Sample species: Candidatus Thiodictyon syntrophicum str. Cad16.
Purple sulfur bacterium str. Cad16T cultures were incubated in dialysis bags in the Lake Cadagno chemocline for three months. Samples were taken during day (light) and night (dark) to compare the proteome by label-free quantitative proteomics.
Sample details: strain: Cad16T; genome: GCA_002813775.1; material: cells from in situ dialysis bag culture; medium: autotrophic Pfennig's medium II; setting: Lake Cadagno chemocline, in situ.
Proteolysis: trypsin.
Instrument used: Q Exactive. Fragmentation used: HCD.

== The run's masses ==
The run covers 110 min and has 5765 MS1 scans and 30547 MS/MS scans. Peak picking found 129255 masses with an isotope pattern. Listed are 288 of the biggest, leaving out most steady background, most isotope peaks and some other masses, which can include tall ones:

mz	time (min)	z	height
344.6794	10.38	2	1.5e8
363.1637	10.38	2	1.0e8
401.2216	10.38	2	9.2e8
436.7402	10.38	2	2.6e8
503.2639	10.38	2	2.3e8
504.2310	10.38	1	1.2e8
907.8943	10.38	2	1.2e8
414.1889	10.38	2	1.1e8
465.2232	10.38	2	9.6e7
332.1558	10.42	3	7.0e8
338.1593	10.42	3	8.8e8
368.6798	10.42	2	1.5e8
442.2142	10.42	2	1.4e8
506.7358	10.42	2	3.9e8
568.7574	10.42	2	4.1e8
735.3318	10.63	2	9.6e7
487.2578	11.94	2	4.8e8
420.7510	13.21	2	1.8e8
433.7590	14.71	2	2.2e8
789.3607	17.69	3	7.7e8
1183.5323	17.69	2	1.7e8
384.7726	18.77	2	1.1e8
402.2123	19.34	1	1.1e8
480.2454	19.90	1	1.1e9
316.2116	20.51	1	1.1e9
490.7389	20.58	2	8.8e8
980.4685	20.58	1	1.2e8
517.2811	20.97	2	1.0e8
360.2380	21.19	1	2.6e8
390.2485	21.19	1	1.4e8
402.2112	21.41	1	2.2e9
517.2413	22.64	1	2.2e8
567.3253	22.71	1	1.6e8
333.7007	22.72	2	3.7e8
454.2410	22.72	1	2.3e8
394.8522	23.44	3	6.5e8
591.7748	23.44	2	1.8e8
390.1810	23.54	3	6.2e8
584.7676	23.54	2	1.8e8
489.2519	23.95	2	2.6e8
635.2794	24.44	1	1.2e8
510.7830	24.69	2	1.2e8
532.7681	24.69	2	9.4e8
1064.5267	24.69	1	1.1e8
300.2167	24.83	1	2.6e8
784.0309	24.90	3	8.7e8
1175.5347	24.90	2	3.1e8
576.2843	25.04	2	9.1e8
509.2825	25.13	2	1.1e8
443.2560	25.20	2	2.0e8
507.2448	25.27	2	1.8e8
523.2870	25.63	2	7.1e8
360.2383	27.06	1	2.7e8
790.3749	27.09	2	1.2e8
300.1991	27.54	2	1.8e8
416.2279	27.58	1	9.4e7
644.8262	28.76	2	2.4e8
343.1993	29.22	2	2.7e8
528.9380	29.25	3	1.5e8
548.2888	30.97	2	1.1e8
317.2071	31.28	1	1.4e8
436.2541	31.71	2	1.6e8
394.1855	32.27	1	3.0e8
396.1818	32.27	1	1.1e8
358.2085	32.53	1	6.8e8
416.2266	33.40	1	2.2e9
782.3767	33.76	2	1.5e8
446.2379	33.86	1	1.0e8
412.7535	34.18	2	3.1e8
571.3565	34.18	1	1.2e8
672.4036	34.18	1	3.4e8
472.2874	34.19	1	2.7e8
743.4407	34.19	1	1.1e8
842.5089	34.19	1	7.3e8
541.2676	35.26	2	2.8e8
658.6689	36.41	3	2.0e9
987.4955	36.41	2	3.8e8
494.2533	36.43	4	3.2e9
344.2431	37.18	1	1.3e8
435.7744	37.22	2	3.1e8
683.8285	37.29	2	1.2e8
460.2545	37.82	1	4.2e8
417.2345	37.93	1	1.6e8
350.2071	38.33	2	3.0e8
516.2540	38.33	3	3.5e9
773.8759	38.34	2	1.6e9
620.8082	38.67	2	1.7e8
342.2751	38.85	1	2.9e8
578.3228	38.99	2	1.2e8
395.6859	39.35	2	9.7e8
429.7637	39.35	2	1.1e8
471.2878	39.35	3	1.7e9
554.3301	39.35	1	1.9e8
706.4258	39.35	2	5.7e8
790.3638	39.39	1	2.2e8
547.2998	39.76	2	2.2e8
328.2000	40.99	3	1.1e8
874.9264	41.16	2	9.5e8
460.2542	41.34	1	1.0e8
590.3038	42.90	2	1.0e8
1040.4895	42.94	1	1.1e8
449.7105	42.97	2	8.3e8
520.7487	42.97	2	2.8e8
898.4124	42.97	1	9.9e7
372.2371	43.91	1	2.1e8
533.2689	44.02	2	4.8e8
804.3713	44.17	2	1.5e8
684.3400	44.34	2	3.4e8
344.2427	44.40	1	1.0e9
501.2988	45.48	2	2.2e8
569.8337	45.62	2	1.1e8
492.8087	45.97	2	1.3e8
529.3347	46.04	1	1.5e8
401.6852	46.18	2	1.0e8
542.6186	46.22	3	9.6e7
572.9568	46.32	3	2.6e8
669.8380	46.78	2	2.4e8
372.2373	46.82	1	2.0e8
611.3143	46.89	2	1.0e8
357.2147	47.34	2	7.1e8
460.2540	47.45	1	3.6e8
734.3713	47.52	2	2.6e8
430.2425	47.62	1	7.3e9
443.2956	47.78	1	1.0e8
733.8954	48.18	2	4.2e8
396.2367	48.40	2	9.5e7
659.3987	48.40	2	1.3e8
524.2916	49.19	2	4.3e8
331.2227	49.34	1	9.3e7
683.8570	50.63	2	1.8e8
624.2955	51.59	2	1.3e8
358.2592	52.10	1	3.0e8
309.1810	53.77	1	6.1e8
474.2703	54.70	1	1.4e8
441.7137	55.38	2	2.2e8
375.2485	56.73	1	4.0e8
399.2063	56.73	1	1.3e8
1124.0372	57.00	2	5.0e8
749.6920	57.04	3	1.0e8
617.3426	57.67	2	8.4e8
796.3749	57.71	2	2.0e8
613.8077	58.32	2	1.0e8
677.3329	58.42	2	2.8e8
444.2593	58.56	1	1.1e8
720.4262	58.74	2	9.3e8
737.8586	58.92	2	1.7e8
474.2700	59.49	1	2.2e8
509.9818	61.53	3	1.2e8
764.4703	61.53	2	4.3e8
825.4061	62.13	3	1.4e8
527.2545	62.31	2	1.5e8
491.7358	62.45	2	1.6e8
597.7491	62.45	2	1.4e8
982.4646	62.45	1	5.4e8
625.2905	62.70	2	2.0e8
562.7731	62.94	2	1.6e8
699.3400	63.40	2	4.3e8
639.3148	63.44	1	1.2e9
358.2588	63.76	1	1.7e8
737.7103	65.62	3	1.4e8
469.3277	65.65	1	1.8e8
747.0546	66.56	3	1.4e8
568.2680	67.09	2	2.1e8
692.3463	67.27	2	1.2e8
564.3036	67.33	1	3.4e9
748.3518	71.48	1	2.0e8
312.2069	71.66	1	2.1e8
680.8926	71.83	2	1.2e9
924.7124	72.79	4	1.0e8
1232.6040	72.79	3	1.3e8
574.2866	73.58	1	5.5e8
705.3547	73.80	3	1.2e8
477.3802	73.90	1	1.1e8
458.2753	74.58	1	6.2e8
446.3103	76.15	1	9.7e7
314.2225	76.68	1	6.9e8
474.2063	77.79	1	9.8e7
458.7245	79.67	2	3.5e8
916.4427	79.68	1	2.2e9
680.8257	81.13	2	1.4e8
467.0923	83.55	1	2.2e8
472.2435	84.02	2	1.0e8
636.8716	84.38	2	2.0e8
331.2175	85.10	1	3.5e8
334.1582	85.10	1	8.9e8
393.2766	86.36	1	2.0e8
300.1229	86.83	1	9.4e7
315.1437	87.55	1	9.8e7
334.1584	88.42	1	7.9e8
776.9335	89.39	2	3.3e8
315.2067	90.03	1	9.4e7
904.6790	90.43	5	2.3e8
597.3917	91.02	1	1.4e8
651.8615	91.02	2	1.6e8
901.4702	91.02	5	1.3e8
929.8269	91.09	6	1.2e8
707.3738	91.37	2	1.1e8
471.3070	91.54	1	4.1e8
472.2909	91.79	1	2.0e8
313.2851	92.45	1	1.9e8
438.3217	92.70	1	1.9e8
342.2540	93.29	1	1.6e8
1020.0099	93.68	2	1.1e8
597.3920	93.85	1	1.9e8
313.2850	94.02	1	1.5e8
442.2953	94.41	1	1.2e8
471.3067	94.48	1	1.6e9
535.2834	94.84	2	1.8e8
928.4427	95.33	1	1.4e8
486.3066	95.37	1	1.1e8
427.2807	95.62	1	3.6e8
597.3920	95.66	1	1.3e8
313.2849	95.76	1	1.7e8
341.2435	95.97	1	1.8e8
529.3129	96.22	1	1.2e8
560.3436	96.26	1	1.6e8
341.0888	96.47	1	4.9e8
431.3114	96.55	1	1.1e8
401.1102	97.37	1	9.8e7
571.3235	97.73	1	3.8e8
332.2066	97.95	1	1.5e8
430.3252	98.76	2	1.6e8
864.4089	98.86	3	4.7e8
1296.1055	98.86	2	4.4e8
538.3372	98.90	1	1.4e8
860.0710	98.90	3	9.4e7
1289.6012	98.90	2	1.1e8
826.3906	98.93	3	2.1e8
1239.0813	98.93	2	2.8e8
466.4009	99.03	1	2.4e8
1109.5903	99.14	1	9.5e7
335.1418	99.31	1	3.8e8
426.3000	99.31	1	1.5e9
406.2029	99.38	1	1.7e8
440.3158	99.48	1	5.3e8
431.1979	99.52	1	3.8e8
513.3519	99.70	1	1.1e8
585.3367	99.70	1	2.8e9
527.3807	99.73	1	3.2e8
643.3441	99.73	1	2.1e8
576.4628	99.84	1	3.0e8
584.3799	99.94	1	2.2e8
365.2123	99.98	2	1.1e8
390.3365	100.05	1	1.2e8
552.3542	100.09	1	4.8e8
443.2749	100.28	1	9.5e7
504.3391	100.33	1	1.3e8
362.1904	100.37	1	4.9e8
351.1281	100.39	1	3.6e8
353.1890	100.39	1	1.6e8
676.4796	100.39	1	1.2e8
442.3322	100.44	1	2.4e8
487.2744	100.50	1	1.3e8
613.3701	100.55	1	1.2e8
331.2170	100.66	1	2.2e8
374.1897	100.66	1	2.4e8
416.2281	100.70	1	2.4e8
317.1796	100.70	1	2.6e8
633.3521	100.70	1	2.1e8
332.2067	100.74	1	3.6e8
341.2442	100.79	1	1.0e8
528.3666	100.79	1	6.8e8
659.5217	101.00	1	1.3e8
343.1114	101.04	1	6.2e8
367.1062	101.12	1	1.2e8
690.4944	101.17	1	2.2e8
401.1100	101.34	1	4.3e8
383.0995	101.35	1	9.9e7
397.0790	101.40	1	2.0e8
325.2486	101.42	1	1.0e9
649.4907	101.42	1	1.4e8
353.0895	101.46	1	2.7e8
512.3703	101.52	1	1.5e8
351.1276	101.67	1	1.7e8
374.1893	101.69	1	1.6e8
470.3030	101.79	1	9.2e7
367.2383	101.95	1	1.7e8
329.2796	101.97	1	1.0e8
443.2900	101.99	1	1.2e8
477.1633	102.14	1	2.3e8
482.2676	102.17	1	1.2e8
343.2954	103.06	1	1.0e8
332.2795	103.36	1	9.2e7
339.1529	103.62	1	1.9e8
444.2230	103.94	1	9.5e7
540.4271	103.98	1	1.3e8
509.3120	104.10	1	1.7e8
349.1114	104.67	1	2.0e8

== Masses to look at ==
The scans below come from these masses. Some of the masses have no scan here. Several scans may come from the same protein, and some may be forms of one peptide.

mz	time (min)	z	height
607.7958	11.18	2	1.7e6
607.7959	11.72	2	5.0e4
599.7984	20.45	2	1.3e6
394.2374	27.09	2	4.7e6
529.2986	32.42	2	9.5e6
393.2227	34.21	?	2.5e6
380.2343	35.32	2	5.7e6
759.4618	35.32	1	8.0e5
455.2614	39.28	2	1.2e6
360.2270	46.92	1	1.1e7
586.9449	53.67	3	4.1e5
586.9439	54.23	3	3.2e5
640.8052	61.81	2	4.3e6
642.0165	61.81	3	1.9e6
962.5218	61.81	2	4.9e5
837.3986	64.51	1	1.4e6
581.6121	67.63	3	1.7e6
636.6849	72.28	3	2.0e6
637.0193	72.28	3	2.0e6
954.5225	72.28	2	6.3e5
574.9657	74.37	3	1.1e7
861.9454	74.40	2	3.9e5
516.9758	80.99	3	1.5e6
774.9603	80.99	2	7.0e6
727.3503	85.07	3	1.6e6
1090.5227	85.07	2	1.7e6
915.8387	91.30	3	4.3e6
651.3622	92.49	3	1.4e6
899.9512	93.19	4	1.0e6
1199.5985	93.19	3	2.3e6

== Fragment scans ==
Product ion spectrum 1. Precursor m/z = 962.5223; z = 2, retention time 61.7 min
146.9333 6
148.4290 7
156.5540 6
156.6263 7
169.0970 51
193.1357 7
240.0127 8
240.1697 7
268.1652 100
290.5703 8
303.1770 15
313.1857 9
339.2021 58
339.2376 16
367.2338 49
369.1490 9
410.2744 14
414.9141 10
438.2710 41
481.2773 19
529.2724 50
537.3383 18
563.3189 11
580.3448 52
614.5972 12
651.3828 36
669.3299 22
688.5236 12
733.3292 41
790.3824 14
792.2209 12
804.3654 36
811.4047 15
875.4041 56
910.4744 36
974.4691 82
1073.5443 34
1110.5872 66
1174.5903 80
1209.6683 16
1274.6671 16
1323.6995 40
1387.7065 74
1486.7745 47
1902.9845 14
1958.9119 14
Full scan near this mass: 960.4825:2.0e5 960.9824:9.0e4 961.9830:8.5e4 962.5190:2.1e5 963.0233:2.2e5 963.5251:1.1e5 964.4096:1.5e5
Fragment ions: {"303.1770": "y2+ +QR", "529.2724": "y4+ +PE", "733.3292": "y6+ +GM(+15.99)", "804.3654": "y7+ +A", "875.4041": "y8+ +A", "974.4691": "y9+ +V", "1073.5443": "y10+ +V", "1174.5903": "y11+ +T", "1387.7065": "y13+ +NV", "1486.7745": "y14+ +V", "268.1652": "b3+ +VAP", "339.2021": "b4+ +A", "438.2710": "b5+ +V", "537.3383": "b6+ +V", "651.3828": "b7+ +N", "669.3299": "y6-CH4SO+", "811.4047": "y8-CH4SO+", "910.4744": "y9-CH4SO+", "1110.5872": "y11-CH4SO+", "1323.6995": "y13-CH4SO+", "240.1697": "a3+", "410.2744": "a5+", "169.0970": "internal AP", "313.1857": "internal VVN", "367.2338": "internal PAVV", "481.2773": "internal PAVVN", "580.3448": "internal PAVVNV"}
Potential peptides: {"VAPAVVNVTVVAAGM(+15.99)PEQR": 0.99}

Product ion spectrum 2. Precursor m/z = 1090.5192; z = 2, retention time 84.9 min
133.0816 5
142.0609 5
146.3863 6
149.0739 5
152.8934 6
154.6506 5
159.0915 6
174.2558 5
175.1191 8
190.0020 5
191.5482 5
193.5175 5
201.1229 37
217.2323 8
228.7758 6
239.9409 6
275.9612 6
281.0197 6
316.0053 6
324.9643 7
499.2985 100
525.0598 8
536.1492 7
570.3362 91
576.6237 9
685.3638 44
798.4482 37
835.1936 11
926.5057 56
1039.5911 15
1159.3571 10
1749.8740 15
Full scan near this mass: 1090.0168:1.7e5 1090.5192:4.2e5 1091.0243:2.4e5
Fragment ions: {"175.1191": "y1+ +R", "499.2985": "y4+ +PIN", "570.3362": "y5+ +A", "685.3638": "y6+ +D", "798.4482": "y7+ +I", "926.5057": "y8+ +Q", "1039.5911": "y9+ +I", "201.1229": "a2+"}
Potential peptides: {"DINSGPYDDYIQIDAPINR picked at isotope +1": 0.90}

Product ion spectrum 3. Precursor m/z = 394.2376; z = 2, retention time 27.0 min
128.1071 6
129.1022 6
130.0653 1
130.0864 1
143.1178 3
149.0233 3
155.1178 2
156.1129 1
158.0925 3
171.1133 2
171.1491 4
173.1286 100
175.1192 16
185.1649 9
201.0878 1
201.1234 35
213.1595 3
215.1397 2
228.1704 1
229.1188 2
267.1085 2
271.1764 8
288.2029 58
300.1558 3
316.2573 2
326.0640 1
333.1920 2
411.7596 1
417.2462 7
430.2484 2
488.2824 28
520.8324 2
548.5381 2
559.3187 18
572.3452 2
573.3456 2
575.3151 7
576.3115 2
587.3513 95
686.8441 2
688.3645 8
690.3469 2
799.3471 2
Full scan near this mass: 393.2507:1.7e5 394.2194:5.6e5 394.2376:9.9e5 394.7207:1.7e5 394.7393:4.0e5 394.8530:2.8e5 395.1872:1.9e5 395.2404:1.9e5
Fragment ions: {"175.1192": "y1+ +R", "288.2029": "y2+ +L", "417.2462": "y3+ +E", "488.2824": "y4+ +A", "587.3513": "y5+ +V", "201.1234": "b2+ +TV", "158.0925": "y1-NH3+", "271.1764": "y2-NH3+", "173.1286": "a2+", "143.1178": "internal VA-CO", "171.1133": "internal VA", "201.0878": "internal AE", "300.1558": "internal VAE"}
Potential peptides: {"TVVAELR": 0.99}

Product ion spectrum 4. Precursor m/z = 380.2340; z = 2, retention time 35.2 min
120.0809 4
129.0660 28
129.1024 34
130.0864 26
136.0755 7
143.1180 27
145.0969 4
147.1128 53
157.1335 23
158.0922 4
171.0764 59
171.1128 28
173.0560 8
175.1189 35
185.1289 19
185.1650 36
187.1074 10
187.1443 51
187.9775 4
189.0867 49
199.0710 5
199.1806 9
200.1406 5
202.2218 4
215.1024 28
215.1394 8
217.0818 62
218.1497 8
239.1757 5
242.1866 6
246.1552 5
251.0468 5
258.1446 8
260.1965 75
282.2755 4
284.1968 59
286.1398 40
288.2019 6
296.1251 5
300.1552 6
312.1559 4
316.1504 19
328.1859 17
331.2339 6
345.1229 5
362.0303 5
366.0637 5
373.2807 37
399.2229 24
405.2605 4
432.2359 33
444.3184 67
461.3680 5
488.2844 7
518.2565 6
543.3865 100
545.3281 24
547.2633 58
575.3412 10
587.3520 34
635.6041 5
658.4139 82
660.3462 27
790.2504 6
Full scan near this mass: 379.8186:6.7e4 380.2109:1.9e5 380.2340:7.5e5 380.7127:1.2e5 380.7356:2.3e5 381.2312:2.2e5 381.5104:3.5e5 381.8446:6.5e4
Fragment ions: {"147.1128": "y1+ +K", "260.1965": "y2+ +L", "373.2807": "y3+ +L", "444.3184": "y4+ +A", "543.3865": "y5+ +V", "658.4139": "y6+ +D", "217.0818": "b2+ +TD", "316.1504": "b3+ +V", "129.1024": "y1-H2O+", "130.0864": "y1-NH3+", "242.1866": "y2-H2O+", "199.0710": "b2-H2O+", "189.0867": "a2+", "284.1968": "internal VAL", "286.1398": "internal DVA", "399.2229": "internal DVAL"}
Potential peptides: {"TDVALLK": 0.99}

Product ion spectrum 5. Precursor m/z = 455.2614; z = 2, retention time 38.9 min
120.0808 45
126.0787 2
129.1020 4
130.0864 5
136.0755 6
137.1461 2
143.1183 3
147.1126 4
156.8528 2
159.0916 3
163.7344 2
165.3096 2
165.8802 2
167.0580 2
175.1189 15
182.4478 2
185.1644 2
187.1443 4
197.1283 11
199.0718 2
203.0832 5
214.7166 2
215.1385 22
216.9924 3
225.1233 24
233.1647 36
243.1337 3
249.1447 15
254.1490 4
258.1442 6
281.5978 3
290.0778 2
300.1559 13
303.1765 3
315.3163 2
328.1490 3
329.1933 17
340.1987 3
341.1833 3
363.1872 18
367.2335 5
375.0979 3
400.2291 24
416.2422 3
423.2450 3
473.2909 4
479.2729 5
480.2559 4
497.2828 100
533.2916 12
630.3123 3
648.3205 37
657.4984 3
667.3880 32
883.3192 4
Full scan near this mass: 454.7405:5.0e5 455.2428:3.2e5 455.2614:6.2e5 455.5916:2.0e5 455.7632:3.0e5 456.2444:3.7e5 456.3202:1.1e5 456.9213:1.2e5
Fragment ions: {"175.1189": "y1+ +R", "303.1765": "y3+ +GA", "400.2291": "y4+ +P", "497.2828": "y5+ +P", "249.1447": "y5++", "667.3880": "y7+ +GL", "243.1337": "b2+ +EL", "300.1559": "b3+ +G", "480.2559": "y5-NH3+", "225.1233": "b2-H2O+", "215.1385": "a2+"}
Potential peptides: {"ELGLPPGAR": 0.99}

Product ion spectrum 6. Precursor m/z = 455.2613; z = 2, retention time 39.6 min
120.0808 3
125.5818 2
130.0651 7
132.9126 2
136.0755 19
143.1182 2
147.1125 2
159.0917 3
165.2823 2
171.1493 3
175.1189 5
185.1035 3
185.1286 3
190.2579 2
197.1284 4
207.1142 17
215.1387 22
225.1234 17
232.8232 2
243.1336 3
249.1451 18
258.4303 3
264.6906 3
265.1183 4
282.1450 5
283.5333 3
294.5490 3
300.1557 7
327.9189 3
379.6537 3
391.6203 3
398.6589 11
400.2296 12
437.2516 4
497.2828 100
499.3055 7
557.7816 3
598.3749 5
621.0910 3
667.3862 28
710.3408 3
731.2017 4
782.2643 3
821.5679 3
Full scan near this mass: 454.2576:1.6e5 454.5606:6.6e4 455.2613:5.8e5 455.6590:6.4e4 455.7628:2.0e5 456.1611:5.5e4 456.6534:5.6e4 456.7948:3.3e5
The same precursor as scan 5. The peaks in common include scan 5's b2+, b3+, y1+, y4+, y5+, y5++ and y7+.
Fragment ions: {"175.1189": "y1+ +R", "400.2296": "y4+ +PGA", "497.2828": "y5+ +P", "249.1451": "y5++", "667.3862": "y7+ +GL", "243.1336": "b2+ +EL", "300.1557": "b3+ +G", "225.1234": "b2-H2O+", "282.1450": "b3-H2O+", "215.1387": "a2+"}
Potential peptides: {"ELGLPPGAR": 0.99}

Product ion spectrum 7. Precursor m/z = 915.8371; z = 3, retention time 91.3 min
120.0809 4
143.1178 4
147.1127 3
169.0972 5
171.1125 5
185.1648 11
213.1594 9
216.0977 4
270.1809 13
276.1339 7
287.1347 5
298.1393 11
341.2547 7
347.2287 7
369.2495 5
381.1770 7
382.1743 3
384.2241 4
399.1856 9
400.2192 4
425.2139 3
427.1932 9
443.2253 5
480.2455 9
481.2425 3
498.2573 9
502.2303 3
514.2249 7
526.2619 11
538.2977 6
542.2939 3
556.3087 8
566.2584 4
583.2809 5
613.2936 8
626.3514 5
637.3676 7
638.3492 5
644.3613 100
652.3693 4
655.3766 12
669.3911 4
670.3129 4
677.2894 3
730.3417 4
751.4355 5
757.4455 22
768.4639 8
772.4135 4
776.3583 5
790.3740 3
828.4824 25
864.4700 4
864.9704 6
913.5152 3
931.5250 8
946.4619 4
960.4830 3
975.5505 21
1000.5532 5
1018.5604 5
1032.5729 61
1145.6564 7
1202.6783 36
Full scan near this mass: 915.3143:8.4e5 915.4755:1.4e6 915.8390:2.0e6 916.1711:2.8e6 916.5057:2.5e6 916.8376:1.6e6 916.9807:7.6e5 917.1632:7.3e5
Fragment ions: {"147.1127": "y1+ +K", "347.2287": "y3+ +TV", "644.3613": "y6+ +PAE", "757.4455": "y7+ +I", "828.4824": "y8+ +A", "975.5505": "y9+ +F", "1032.5729": "y10+ +G", "1145.6564": "y11+ +I", "1202.6783": "y12+ +G", "864.4700": "y18++", "213.1594": "b2+ +VI", "270.1809": "b3+ +G", "369.2495": "b4+ +V", "655.3766": "b7+ +NTA", "768.4639": "b8+ +I", "931.5250": "b9+ +Y", "1018.5604": "b10+ +S", "626.3514": "y6-H2O+", "637.3676": "b7-H2O+", "638.3492": "b7-NH3+", "751.4355": "b8-NH3+", "913.5152": "b9-H2O+", "1000.5532": "b10-H2O+", "185.1648": "a2+", "341.2547": "a4+", "143.1178": "internal IG-CO", "169.0972": "internal PA", "171.1125": "internal IG", "216.0977": "internal NT", "276.1339": "internal GFA", "287.1347": "internal NTA", "298.1393": "internal PAE", "384.2241": "internal IGVN", "399.1856": "internal PAET", "400.2192": "internal NTAI", "427.1932": "internal PTGGN", "498.2573": "internal PAETV", "526.2619": "internal PTGGNV", "120.0809": "immonium F", "864.9704": "y18++ isotope"}
Potential peptides: {"VIGVNTAIYSPTGGNVGIGFAIPAETVK": 0.99}

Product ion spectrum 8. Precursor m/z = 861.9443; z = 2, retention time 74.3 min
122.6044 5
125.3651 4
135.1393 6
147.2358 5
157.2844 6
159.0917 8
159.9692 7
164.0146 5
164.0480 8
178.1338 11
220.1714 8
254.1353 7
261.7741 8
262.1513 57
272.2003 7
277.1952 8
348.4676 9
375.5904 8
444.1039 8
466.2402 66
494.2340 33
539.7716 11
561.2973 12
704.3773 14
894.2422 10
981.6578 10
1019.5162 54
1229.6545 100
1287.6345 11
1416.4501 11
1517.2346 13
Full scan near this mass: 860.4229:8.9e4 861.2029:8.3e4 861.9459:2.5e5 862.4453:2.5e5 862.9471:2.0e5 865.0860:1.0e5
Fragment ions: {"262.1513": "y2+ +SR", "561.2973": "y5+ +LAD", "1019.5162": "y9+", "1229.6545": "y11+ +PL", "494.2340": "b5+", "704.3773": "b7+ +PL", "466.2402": "a5+"}
Potential peptides: {"IDAGHPLPFVDLADSR": 0.90}

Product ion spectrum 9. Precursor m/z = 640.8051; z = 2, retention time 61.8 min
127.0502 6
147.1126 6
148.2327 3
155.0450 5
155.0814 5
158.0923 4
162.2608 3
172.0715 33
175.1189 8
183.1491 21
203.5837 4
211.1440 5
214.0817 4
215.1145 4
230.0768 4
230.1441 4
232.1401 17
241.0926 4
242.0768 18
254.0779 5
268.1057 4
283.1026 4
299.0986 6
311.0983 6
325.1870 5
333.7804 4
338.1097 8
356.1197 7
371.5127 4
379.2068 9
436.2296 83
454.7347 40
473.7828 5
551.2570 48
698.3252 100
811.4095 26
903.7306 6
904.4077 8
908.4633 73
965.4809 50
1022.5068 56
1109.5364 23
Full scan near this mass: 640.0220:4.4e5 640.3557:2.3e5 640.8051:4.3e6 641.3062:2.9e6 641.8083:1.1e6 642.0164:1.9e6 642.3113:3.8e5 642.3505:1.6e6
Fragment ions: {"175.1189": "y1+ +R", "232.1401": "y2+ +G", "379.2068": "y3+ +F", "436.2296": "y4+ +G", "551.2570": "y5+ +D", "698.3252": "y6+ +F", "811.4095": "y7+ +L", "908.4633": "y8+ +P", "454.7347": "y8++", "965.4809": "y9+ +G", "1022.5068": "y10+ +G", "1109.5364": "y11+ +S", "172.0715": "b2+ +GN", "158.0923": "y1-NH3+", "215.1145": "y2-NH3+", "155.0450": "b2-NH3+", "241.0926": "b3-H2O+", "242.0768": "b3-NH3+", "299.0986": "b4-NH3+", "356.1197": "b5-NH3+", "155.0814": "internal GP", "183.1491": "internal PL-CO", "211.1440": "internal PL", "325.1870": "internal GGPL"}
Potential peptides: {"GNSGGPLFDGFGR": 0.99}

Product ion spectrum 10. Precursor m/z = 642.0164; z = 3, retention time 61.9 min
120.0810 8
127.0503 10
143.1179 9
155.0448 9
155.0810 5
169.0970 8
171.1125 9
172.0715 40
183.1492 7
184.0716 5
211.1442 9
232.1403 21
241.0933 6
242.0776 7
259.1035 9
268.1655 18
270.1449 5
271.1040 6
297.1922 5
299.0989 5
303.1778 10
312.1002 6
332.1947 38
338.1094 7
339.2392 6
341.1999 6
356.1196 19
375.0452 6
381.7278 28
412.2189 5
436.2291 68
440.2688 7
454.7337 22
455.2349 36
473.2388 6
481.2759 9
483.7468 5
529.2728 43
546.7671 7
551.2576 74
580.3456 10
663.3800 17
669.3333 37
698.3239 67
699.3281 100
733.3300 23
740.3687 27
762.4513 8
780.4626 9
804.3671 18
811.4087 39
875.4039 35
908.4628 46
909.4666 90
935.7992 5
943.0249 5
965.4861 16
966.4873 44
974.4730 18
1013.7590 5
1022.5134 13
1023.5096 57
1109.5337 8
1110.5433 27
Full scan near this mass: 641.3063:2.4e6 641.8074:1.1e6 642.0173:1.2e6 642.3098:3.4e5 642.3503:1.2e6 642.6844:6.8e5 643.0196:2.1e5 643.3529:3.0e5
Same neutral mass as scan 1, at another charge and at about the same time. Recurring here: that scan's b3+, y2+, y4+, y6+, y7+, y8+ and y9+.
Fragment ions: {"303.1778": "y2+ +QR", "529.2728": "y4+ +PE", "733.3300": "y6+ +GM(+15.99)", "804.3671": "y7+ +A", "875.4039": "y8+ +A", "974.4730": "y9+ +V", "171.1125": "b2+ +VA", "268.1655": "b3+ +P", "669.3333": "y6-CH4SO+", "740.3687": "y7-CH4SO+", "143.1179": "a2+"}
Potential peptides: {"VAPAVVNVTVVAAGM(+15.99)PEQR": 0.90}
Likely also present: GNSGGPLFDGFGR/2 at m/z 640.81, with b2+ 172.0715, y2+ 232.1403, b3+ 259.1035, y4+ 436.2291, y5+ 551.2576, y6+ 698.3239, y7+ 811.4087, y8+ 908.4628, y9+ 965.4861, y11+ 1109.5337

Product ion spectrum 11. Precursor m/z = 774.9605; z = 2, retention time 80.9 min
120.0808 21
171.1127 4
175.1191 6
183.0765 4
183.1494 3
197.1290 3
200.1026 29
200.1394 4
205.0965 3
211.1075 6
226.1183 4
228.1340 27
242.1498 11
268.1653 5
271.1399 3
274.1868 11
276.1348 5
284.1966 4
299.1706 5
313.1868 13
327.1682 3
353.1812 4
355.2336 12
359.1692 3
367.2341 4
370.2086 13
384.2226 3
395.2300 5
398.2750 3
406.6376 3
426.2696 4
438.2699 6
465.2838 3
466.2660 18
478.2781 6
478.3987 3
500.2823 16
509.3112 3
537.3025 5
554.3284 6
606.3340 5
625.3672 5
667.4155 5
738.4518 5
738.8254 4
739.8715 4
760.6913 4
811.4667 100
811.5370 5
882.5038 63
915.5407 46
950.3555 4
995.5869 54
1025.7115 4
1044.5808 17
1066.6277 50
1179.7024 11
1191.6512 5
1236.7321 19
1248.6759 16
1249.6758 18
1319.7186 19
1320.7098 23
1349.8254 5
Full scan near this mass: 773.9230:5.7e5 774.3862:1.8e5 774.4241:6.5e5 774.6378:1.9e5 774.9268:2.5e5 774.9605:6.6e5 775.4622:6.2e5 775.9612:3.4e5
Fragment ions: {"175.1191": "y1+ +R", "274.1868": "y2+ +V", "500.2823": "y4+ +PE", "811.4667": "y7+ +PLT", "882.5038": "y8+ +A", "995.5869": "y9+ +L", "1066.6277": "y10+ +A", "1179.7024": "y11+ +L", "1236.7321": "y12+ +G", "1349.8254": "y13+ +L", "200.1026": "b2+ +AQ", "313.1868": "b3+ +L", "370.2086": "b4+ +G", "554.3284": "b6+ +LA", "667.4155": "b7+ +L", "738.4518": "b8+ +A", "183.0765": "b2-NH3+", "353.1812": "b4-NH3+", "465.2838": "b5-H2O+", "466.2660": "b5-NH3+", "537.3025": "b6-NH3+", "171.1127": "internal LG", "242.1498": "internal QL", "284.1966": "internal LGL", "299.1706": "internal QLG", "355.2336": "internal LGLA"}
Potential peptides: {"AQLGLALAPLTPEVR": 0.99}

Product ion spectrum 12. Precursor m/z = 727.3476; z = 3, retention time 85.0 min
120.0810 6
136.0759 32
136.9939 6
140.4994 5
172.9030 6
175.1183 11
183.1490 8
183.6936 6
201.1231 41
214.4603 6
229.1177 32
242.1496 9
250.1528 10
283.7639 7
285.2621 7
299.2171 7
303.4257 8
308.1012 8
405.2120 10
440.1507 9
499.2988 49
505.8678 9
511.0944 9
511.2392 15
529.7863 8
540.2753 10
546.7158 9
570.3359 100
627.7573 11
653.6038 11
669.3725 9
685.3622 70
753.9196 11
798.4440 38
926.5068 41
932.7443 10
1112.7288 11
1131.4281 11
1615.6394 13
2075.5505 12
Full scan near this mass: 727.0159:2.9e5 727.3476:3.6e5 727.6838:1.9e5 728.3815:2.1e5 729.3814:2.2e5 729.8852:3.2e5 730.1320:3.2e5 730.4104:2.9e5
Fragment ions: {"175.1183": "y1+ +R", "499.2988": "y4+ +PIN", "250.1528": "y4++", "570.3359": "y5+ +A", "685.3622": "y6+ +D", "798.4440": "y7+ +I", "926.5068": "y8+ +Q", "229.1177": "b2+ +DI", "201.1231": "a2+", "242.1496": "internal IQ", "405.2120": "internal YIQ", "136.0759": "immonium Y"}
Potential peptides: {"DINSGPYDDYIQIDAPINR picked at isotope +1": 0.75, "DIN(+0.98)SGPYDDYIQIDAPINR": 0.15}

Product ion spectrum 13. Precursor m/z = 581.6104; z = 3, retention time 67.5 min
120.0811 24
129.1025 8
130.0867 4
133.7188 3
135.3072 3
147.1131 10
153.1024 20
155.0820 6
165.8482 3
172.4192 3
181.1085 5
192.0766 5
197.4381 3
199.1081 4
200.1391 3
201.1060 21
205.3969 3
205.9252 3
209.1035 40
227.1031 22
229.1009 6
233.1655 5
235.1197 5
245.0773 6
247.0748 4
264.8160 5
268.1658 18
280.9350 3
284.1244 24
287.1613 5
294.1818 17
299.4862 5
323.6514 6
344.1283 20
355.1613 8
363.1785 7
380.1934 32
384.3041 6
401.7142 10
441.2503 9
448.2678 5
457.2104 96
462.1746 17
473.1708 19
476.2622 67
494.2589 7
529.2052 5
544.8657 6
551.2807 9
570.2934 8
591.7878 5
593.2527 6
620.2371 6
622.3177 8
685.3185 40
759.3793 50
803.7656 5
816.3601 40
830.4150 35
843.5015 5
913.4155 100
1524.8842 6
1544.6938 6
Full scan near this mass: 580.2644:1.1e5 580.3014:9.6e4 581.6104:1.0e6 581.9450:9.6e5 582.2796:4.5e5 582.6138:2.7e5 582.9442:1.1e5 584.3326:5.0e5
Fragment ions: {"147.1131": "y1+ +K", "294.1818": "y2+ +F", "441.2503": "y3+ +F", "570.2934": "y4+ +E", "685.3185": "y5+ +D", "816.3601": "y6+ +M", "913.4155": "y7+ +P", "457.2104": "y7++", "209.1035": "b2+ +AH", "363.1785": "b4+ +PG", "476.2622": "b5+ +L", "287.1613": "b6++ +P", "759.3793": "b8+ +EG", "380.1934": "b8++", "830.4150": "b9+ +A", "129.1025": "y1-H2O+", "130.0867": "y1-NH3+", "181.1085": "a2+", "448.2678": "a5+", "155.0820": "internal PG", "199.1081": "internal PE-CO", "201.1060": "internal PM-CO", "227.1031": "internal PE", "229.1009": "internal PM", "235.1197": "internal HP", "245.0773": "internal DE", "247.0748": "internal MD", "268.1658": "internal PGL", "284.1244": "internal PEG", "344.1283": "internal PMD", "355.1613": "internal PEGA", "473.1708": "internal PMDE", "494.2589": "internal PGLPE", "551.2807": "internal PGLPEG", "620.2371": "internal PMDEF", "120.0811": "immonium F"}
Potential peptides: {"AHPGLPEGAPMDEFFK": 0.99}

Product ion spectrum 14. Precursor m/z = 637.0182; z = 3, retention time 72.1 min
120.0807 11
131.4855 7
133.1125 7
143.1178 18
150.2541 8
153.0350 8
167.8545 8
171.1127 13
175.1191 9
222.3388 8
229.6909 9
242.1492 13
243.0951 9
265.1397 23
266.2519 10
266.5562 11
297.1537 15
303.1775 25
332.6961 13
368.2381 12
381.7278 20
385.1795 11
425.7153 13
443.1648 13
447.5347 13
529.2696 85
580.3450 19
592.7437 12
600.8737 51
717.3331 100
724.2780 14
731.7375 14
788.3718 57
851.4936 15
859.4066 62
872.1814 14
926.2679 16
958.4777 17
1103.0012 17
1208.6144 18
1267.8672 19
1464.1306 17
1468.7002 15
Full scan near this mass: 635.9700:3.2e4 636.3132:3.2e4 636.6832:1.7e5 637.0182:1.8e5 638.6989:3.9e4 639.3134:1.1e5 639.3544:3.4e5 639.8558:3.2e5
Fragment ions: {"175.1191": "y1+ +R", "303.1775": "y2+ +Q", "529.2696": "y4+ +PE", "265.1397": "y4++", "717.3331": "y6+ +GM", "788.3718": "y7+ +A", "859.4066": "y8+ +A", "958.4777": "y9+ +V", "171.1127": "b2+ +VA", "851.4936": "b9+", "143.1178": "a2+", "242.1492": "internal VAA", "580.3450": "internal PAVVNV"}
Potential peptides: {"VAPAVVNVTVVAAGMPEQR picked at isotope +1": 0.98}

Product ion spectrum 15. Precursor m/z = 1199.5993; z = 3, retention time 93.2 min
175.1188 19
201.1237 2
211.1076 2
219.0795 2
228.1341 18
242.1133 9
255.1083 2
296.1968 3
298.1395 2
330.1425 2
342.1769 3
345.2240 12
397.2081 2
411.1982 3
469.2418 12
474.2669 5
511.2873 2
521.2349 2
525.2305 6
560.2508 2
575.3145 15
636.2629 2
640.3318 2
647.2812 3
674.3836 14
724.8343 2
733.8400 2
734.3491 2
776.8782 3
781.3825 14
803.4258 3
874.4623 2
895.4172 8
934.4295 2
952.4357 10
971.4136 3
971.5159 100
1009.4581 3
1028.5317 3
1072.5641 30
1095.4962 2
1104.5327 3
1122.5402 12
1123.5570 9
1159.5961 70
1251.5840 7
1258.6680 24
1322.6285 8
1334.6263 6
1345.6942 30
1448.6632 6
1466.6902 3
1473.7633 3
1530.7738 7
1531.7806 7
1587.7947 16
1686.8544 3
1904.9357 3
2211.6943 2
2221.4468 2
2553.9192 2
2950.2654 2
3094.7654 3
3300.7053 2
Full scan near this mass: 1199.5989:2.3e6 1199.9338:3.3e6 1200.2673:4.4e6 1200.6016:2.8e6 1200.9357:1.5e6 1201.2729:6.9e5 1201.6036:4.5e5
Fragment ions: {"175.1188": "y1+ +R", "345.2240": "y3+ +AV", "474.2669": "y4+ +E", "575.3145": "y5+ +T", "674.3836": "y6+ +V", "803.4258": "y7+ +E", "874.4623": "y8+ +A", "971.5159": "y9+ +P", "1072.5641": "y10+ +T", "1159.5961": "y11+ +S", "1258.6680": "y12+ +V", "1345.6942": "y13+ +S", "1473.7633": "y14+ +Q", "1530.7738": "y15+ +G", "1587.7947": "y16+ +G", "1686.8544": "y17+ +V", "1904.9357": "y19+ +SM", "228.1341": "b2+ +VQ", "469.2418": "b5+ +PGS", "952.4357": "b10+", "1009.4581": "b11+ +G", "1122.5402": "b12+ +I", "1251.5840": "b13+ +E", "1322.6285": "b14+ +A", "211.1076": "b2-NH3+", "734.3491": "b8-H2O+", "934.4295": "b10-H2O+", "1104.5327": "b12-H2O+", "1448.6632": "b16-H2O+", "201.1237": "internal SL", "219.0795": "internal SM", "242.1133": "internal PGS", "298.1395": "internal PAE", "330.1425": "internal GGQS", "342.1769": "internal VGGQ", "397.2081": "internal PAEV", "525.2305": "internal PGSPAD", "1531.7806": "y15+ isotope"}
Potential peptides: {"VQPGSPADEAGIEAGSLISMVGGQSVSTPAEVTEAVR": 0.99}

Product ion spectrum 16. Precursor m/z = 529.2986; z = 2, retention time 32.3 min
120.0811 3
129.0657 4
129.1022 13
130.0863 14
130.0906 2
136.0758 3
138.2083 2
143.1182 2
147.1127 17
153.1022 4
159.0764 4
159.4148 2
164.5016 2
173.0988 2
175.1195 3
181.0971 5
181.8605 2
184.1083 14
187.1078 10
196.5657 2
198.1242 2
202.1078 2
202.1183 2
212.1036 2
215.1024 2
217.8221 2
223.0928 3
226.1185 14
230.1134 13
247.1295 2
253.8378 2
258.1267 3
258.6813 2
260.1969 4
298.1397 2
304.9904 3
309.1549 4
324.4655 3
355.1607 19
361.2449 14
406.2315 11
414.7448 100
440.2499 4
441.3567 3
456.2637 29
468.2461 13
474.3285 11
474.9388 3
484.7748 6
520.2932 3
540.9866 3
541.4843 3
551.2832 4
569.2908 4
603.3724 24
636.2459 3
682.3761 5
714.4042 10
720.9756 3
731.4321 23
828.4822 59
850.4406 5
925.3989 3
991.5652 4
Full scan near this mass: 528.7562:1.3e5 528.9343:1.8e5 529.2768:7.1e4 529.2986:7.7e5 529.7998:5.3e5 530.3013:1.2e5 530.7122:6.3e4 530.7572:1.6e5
Fragment ions: {"147.1127": "y1+ +K", "260.1969": "y2+ +L", "361.2449": "y3+ +T", "474.3285": "y4+ +I", "603.3724": "y5+ +E", "731.4321": "y6+ +Q", "828.4822": "y7+ +P", "414.7448": "y7++", "129.0657": "b2+ +AG", "230.1134": "b3+ +T", "129.1022": "y1-H2O+", "130.0863": "y1-NH3+", "714.4042": "y6-NH3+", "406.2315": "y7-NH3++", "456.2637": "y8-H2O++", "484.7748": "y9-H2O++", "212.1036": "b3-H2O+", "309.1549": "b4-H2O+", "202.1183": "a3+", "520.2932": "p-H2O++", "159.0764": "internal GT", "198.1242": "internal PQ-CO", "226.1185": "internal PQ", "355.1607": "internal PQE", "468.2461": "internal PQEI", "569.2908": "internal PQEIT", "682.3761": "internal PQEITL"}
Potential peptides: {"AGTPQEITLK": 0.99}

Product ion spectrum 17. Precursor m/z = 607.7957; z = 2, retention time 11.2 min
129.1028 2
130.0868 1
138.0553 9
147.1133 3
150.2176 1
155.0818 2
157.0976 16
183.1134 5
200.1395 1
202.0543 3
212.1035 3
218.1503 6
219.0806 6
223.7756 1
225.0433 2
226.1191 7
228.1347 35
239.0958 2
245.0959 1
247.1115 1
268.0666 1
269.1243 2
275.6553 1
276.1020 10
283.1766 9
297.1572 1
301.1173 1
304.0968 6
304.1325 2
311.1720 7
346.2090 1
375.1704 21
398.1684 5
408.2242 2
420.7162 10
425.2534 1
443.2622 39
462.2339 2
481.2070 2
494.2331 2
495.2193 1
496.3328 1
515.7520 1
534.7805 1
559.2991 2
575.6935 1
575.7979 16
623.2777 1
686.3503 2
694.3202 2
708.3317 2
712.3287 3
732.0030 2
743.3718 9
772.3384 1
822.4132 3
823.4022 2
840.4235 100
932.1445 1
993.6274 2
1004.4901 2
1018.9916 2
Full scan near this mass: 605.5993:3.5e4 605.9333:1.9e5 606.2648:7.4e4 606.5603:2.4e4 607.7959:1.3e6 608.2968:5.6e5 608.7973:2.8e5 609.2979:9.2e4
Fragment ions: {"147.1133": "y1+ +K", "218.1503": "y2+ +A", "346.2090": "y3+ +Q", "443.2622": "y4+ +P", "686.3503": "y6+ +NE", "743.3718": "y7+ +G", "840.4235": "y8+ +P", "420.7162": "y8++", "494.2331": "y9++ +M(+15.99)", "157.0976": "b2+ +VG", "228.1347": "b3+ +A", "375.1704": "b4+ +M(+15.99)", "772.3384": "b8+", "130.0868": "y1-NH3+", "425.2534": "y4-H2O+", "822.4132": "y8-H2O+", "823.4022": "y8-NH3+", "462.2339": "y9-CH4SO++", "311.1720": "b4-CH4SO+", "408.2242": "b5-CH4SO+", "708.3317": "b8-CH4SO+", "129.1028": "a2+", "200.1395": "a3+", "575.7979": "p-CH4SO++", "155.0818": "internal PG", "219.0806": "internal AM(+15.99)", "226.1191": "internal PQ", "245.0959": "internal M(+15.99)P", "269.1243": "internal PGN", "276.1020": "internal GAM(+15.99)", "297.1572": "internal PQA", "301.1173": "internal GNE", "398.1684": "internal PGNE", "495.2193": "internal PGNEP", "623.2777": "internal PGNEPQ"}
Potential peptides: {"VGAM(+15.99)PGNEPQAK": 0.99}

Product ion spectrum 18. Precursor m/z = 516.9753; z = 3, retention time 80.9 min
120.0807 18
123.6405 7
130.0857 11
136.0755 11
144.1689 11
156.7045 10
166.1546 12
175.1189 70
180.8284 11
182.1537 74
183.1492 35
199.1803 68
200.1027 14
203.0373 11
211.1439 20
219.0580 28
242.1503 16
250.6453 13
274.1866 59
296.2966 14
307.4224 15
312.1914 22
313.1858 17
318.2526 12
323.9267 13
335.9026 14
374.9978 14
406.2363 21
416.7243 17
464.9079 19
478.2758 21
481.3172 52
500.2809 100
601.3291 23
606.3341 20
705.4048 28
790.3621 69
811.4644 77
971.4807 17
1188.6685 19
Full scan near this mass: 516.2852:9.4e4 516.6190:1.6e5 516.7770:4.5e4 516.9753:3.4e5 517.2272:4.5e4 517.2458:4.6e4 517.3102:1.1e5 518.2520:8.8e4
The same neutral mass as scan 11, at another charge and at about the same time. The peaks in common include scan 11's b2+, b3+, y1+, y2+, y4+ and y7+.
Fragment ions: {"175.1189": "y1+ +R", "274.1866": "y2+ +V", "500.2809": "y4+ +PE", "250.6453": "y4++", "601.3291": "y5+ +T", "811.4644": "y7+ +PL", "406.2363": "y7++", "200.1027": "b2+ +AQ", "313.1858": "b3+ +L", "242.1503": "internal GLA", "312.1914": "internal PLT"}
Potential peptides: {"AQLGLALAPLTPEVR": 0.99}

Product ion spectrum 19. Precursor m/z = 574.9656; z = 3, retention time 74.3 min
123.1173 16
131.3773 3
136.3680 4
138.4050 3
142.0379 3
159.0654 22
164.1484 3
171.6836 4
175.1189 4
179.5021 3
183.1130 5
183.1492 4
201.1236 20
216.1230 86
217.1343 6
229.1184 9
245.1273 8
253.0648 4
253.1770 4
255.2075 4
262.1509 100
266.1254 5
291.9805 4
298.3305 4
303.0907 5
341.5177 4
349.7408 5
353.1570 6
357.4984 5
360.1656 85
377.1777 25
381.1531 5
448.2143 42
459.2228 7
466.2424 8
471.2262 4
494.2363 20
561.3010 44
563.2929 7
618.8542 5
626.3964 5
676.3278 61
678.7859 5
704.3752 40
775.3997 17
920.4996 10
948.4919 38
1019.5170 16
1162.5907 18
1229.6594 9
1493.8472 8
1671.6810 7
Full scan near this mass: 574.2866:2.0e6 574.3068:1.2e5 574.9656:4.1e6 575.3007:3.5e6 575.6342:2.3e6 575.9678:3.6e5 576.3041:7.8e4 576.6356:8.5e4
Same neutral mass as scan 8, at another charge and at about the same time. The peaks in common include scan 8's b5+, b7+, y2+, y5+, y9+ and y11+.
Fragment ions: {"175.1189": "y1+ +R", "262.1509": "y2+ +S", "377.1777": "y3+ +D", "448.2143": "y4+ +A", "561.3010": "y5+ +L", "676.3278": "y6+ +D", "775.3997": "y7+ +V", "1019.5170": "y9+ +PF", "1229.6594": "y11+ +PL", "229.1184": "b2+ +ID", "494.2363": "b5+ +AGH", "704.3752": "b7+ +PL", "948.4919": "b9+ +PF", "1162.5907": "b11+ +VD", "245.1273": "y2-NH3+", "201.1236": "a2+", "466.2424": "a5+", "920.4996": "a9+", "266.1254": "internal AGH", "381.1531": "internal DAGH", "459.2228": "internal PFVD"}
Potential peptides: {"IDAGHPLPFVDLADSR": 0.99}

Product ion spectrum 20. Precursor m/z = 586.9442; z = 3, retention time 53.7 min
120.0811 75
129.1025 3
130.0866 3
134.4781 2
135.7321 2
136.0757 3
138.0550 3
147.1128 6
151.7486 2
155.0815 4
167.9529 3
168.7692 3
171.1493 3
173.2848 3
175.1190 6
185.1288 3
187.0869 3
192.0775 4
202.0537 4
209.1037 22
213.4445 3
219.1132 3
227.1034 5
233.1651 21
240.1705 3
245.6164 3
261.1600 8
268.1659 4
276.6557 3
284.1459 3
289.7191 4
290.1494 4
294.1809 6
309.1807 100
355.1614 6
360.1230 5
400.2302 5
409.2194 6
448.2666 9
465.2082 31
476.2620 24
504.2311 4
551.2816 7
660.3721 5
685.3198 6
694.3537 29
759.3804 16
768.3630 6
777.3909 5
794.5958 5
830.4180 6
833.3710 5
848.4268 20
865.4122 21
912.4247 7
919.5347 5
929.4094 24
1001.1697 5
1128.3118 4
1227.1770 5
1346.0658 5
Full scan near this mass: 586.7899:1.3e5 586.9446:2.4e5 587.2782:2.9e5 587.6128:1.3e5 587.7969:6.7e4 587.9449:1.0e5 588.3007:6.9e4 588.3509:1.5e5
Relative to scan 13, the neutral mass is about 16.00 Da heavier. Shared peaks include scan 13's b2+, b5+, b8+, b9+, y1+, y2+ and y5+. Shifted by that mass, divided by the ion's charge: that scan's y7+ to 929.4094, y7++ to 465.2082.
Fragment ions: {"147.1128": "y1+ +K", "294.1809": "y2+ +F", "685.3198": "y5+ +DEF", "929.4094": "y7+ +PM(+15.99)", "465.2082": "y7++", "209.1037": "b2+ +AH", "476.2620": "b5+ +PGL", "759.3804": "b8+ +PEG", "830.4180": "b9+ +A", "129.1025": "y1-H2O+", "130.0866": "y1-NH3+", "768.3630": "y6-CH4SO+", "865.4122": "y7-CH4SO+", "448.2666": "a5+", "268.1659": "internal PGL", "355.1614": "internal PEGA", "360.1230": "internal PM(+15.99)D", "551.2816": "internal PGLPEG", "120.0811": "immonium F"}
Potential peptides: {"AHPGLPEGAPM(+15.99)DEFFK": 0.90}

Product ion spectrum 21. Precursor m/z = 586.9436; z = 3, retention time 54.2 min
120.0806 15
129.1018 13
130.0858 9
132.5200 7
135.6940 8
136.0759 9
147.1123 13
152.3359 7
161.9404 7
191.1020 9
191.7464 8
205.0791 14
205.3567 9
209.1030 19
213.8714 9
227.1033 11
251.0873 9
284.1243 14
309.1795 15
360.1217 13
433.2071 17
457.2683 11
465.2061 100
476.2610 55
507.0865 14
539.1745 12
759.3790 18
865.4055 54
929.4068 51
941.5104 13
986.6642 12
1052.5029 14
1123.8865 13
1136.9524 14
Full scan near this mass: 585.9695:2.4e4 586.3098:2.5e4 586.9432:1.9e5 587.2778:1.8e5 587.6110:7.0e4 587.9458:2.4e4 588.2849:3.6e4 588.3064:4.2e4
Same precursor as scan 20. The peaks in common include that scan's b2+, b5+, b8+, y1+, y7+ and y7++.
Fragment ions: {"147.1123": "y1+ +K", "929.4068": "y7+", "465.2061": "y7++", "209.1030": "b2+ +AH", "476.2610": "b5+ +PGL", "759.3790": "b8+ +PEG", "129.1018": "y1-H2O+", "130.0858": "y1-NH3+", "865.4055": "y7-CH4SO+", "433.2071": "y7-CH4SO++", "227.1033": "internal PE", "284.1243": "internal PEG", "360.1217": "internal PM(+15.99)D", "120.0806": "immonium F"}
Potential peptides: {"AHPGLPEGAPM(+15.99)DEFFK": 0.90}

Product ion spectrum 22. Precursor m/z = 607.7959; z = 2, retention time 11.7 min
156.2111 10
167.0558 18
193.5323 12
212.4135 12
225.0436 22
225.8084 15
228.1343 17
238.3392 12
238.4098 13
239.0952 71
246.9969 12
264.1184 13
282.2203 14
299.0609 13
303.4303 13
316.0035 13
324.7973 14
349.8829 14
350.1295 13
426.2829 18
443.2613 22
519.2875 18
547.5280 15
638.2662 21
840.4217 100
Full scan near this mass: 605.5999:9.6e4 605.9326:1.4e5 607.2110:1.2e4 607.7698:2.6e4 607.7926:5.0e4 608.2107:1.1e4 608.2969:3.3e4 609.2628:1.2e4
The same precursor as scan 17. Shared peaks include scan 17's b3+, y4+ and y8+.
Fragment ions: {"443.2613": "y4+", "840.4217": "y8+", "228.1343": "b3+ +VGA"}
Potential peptides: {"VGAM(+15.99)PGNEPQAK": 0.90}

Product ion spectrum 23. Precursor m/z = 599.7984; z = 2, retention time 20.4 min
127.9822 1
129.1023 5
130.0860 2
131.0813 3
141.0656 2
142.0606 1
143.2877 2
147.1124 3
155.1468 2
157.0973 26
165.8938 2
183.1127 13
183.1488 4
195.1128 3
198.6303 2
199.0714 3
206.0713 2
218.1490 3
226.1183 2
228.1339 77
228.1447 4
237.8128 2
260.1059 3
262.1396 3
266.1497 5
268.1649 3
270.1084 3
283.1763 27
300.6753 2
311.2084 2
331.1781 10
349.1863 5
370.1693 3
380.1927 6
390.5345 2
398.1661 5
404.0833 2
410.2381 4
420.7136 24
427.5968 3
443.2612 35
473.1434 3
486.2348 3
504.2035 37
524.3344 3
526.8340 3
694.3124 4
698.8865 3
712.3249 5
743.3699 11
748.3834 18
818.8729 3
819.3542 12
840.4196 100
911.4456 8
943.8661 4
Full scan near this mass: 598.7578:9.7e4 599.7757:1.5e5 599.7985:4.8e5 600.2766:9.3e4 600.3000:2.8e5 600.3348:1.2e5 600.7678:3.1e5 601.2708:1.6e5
Relative to scan 17, this peptide measures about 15.99 Da lighter. Recurring here: scan 17's b2+, b3+, y1+, y2+, y4+, y7+, y8+ and y8++. Shifted by that mass, divided by the ion's charge: that scan's y9++ to 486.2348.
Fragment ions: {"147.1124": "y1+ +K", "218.1490": "y2+ +A", "443.2612": "y4+ +PQ", "743.3699": "y7+ +GNE", "840.4196": "y8+ +P", "420.7136": "y8++", "486.2348": "y9++ +M", "157.0973": "b2+ +VG", "228.1339": "b3+ +A", "130.0860": "y1-NH3+", "129.1023": "a2+", "226.1183": "internal PQ", "260.1059": "internal GAM", "398.1661": "internal PGNE"}
Potential peptides: {"VGAMPGNEPQAK": 0.99}

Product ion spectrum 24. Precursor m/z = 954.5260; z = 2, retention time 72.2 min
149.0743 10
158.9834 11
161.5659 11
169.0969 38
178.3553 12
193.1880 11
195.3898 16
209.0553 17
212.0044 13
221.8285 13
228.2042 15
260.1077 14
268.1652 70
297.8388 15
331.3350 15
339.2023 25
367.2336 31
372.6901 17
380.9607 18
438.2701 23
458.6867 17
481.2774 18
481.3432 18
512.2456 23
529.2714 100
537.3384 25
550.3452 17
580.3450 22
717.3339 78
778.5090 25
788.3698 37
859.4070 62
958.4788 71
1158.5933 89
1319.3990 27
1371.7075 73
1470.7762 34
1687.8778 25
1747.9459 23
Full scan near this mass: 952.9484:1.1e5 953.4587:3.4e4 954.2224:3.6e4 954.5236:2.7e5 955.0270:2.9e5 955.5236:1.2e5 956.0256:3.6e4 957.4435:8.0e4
Relative to scan 10, this peptide measures about 15.99 Da lighter. The peaks in common include scan 10's b3+ and y4+. Moved by the same mass: that scan's y6+ to 717.3339, y7+ to 788.3698, y8+ to 859.4070, y9+ to 958.4788.
Fragment ions: {"529.2714": "y4+", "717.3339": "y6+ +GM", "788.3698": "y7+ +A", "859.4070": "y8+ +A", "958.4788": "y9+ +V", "1158.5933": "y11+ +TV", "1371.7075": "y13+ +NV", "1470.7762": "y14+ +V", "268.1652": "b3+ +VAP", "339.2023": "b4+ +A", "438.2701": "b5+ +V", "537.3384": "b6+ +V", "512.2456": "y4-NH3+", "169.0969": "internal AP", "260.1077": "internal AGM", "367.2336": "internal PAVV", "481.2774": "internal PAVVN", "580.3450": "internal PAVVNV"}
Potential peptides: {"VAPAVVNVTVVAAGMPEQR": 0.99}

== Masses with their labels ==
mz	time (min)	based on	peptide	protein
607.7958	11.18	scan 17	VGAM(+15.99)PGNEPQAK	Probable periplasmic serine endoprotease DegP-like (A0A2K8U794)
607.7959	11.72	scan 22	VGAM(+15.99)PGNEPQAK	Probable periplasmic serine endoprotease DegP-like (A0A2K8U794)
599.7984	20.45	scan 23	VGAMPGNEPQAK	Probable periplasmic serine endoprotease DegP-like (A0A2K8U794)
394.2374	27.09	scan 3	TVVAELR	Probable periplasmic serine endoprotease DegP-like (A0A2K8U794)
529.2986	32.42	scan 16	AGTPQEITLK	Probable periplasmic serine endoprotease DegP-like (A0A2K8U794)
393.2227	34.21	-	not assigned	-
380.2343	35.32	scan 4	TDVALLK	Probable periplasmic serine endoprotease DegP-like (A0A2K8U794)
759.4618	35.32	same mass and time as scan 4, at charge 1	TDVALLK	Probable periplasmic serine endoprotease DegP-like (A0A2K8U794)
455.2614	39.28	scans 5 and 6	ELGLPPGAR	Probable periplasmic serine endoprotease DegP-like (A0A2K8U794)
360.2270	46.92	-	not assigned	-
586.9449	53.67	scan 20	AHPGLPEGAPM(+15.99)DEFFK	Probable periplasmic serine endoprotease DegP-like (A0A2K8U794)
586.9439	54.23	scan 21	AHPGLPEGAPM(+15.99)DEFFK	Probable periplasmic serine endoprotease DegP-like (A0A2K8U794)
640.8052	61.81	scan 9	GNSGGPLFDGFGR	Probable periplasmic serine endoprotease DegP-like (A0A2K8U794)
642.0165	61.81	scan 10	VAPAVVNVTVVAAGM(+15.99)PEQR	Probable periplasmic serine endoprotease DegP-like (A0A2K8U794)
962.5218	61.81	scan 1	VAPAVVNVTVVAAGM(+15.99)PEQR	Probable periplasmic serine endoprotease DegP-like (A0A2K8U794)
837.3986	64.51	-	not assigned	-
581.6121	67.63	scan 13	AHPGLPEGAPMDEFFK	Probable periplasmic serine endoprotease DegP-like (A0A2K8U794)
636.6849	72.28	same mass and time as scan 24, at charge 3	VAPAVVNVTVVAAGMPEQR	Probable periplasmic serine endoprotease DegP-like (A0A2K8U794)
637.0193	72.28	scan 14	VAPAVVNVTVVAAGMPEQR picked at isotope +1	Probable periplasmic serine endoprotease DegP-like (A0A2K8U794)
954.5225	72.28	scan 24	VAPAVVNVTVVAAGMPEQR	Probable periplasmic serine endoprotease DegP-like (A0A2K8U794)
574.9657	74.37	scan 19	IDAGHPLPFVDLADSR	Probable periplasmic serine endoprotease DegP-like (A0A2K8U794)
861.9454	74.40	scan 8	IDAGHPLPFVDLADSR	Probable periplasmic serine endoprotease DegP-like (A0A2K8U794)
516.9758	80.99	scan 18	AQLGLALAPLTPEVR	Probable periplasmic serine endoprotease DegP-like (A0A2K8U794)
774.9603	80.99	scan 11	AQLGLALAPLTPEVR	Probable periplasmic serine endoprotease DegP-like (A0A2K8U794)
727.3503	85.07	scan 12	DINSGPYDDYIQIDAPINR picked at isotope +1 (uncertain)	Probable periplasmic serine endoprotease DegP-like (A0A2K8U794)
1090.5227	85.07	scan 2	DINSGPYDDYIQIDAPINR picked at isotope +1	Probable periplasmic serine endoprotease DegP-like (A0A2K8U794)
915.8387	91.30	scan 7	VIGVNTAIYSPTGGNVGIGFAIPAETVK	Probable periplasmic serine endoprotease DegP-like (A0A2K8U794)
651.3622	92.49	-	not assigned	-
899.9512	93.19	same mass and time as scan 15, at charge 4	VQPGSPADEAGIEAGSLISMVGGQSVSTPAEVTEAVR	Probable periplasmic serine endoprotease DegP-like (A0A2K8U794)
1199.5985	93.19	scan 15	VQPGSPADEAGIEAGSLISMVGGQSVSTPAEVTEAVR	Probable periplasmic serine endoprotease DegP-like (A0A2K8U794)

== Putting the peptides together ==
- Scans 1, 2, 3, 4, 5, 6, 7, 8, 9, 10, 11, 12, 13, 14, 15, 16, 17, 18, 19, 20, 21, 22, 23 and 24: 13 peptides of Probable periplasmic serine endoprotease DegP-like (THSYN_08135, A0A2K8U794, Candidatus Thiodictyon). These scans cover residues 81-99, 102-117, 184-206, 238-304, 393-414, 426-440, 442-450 and 457-493 of its 522 residues.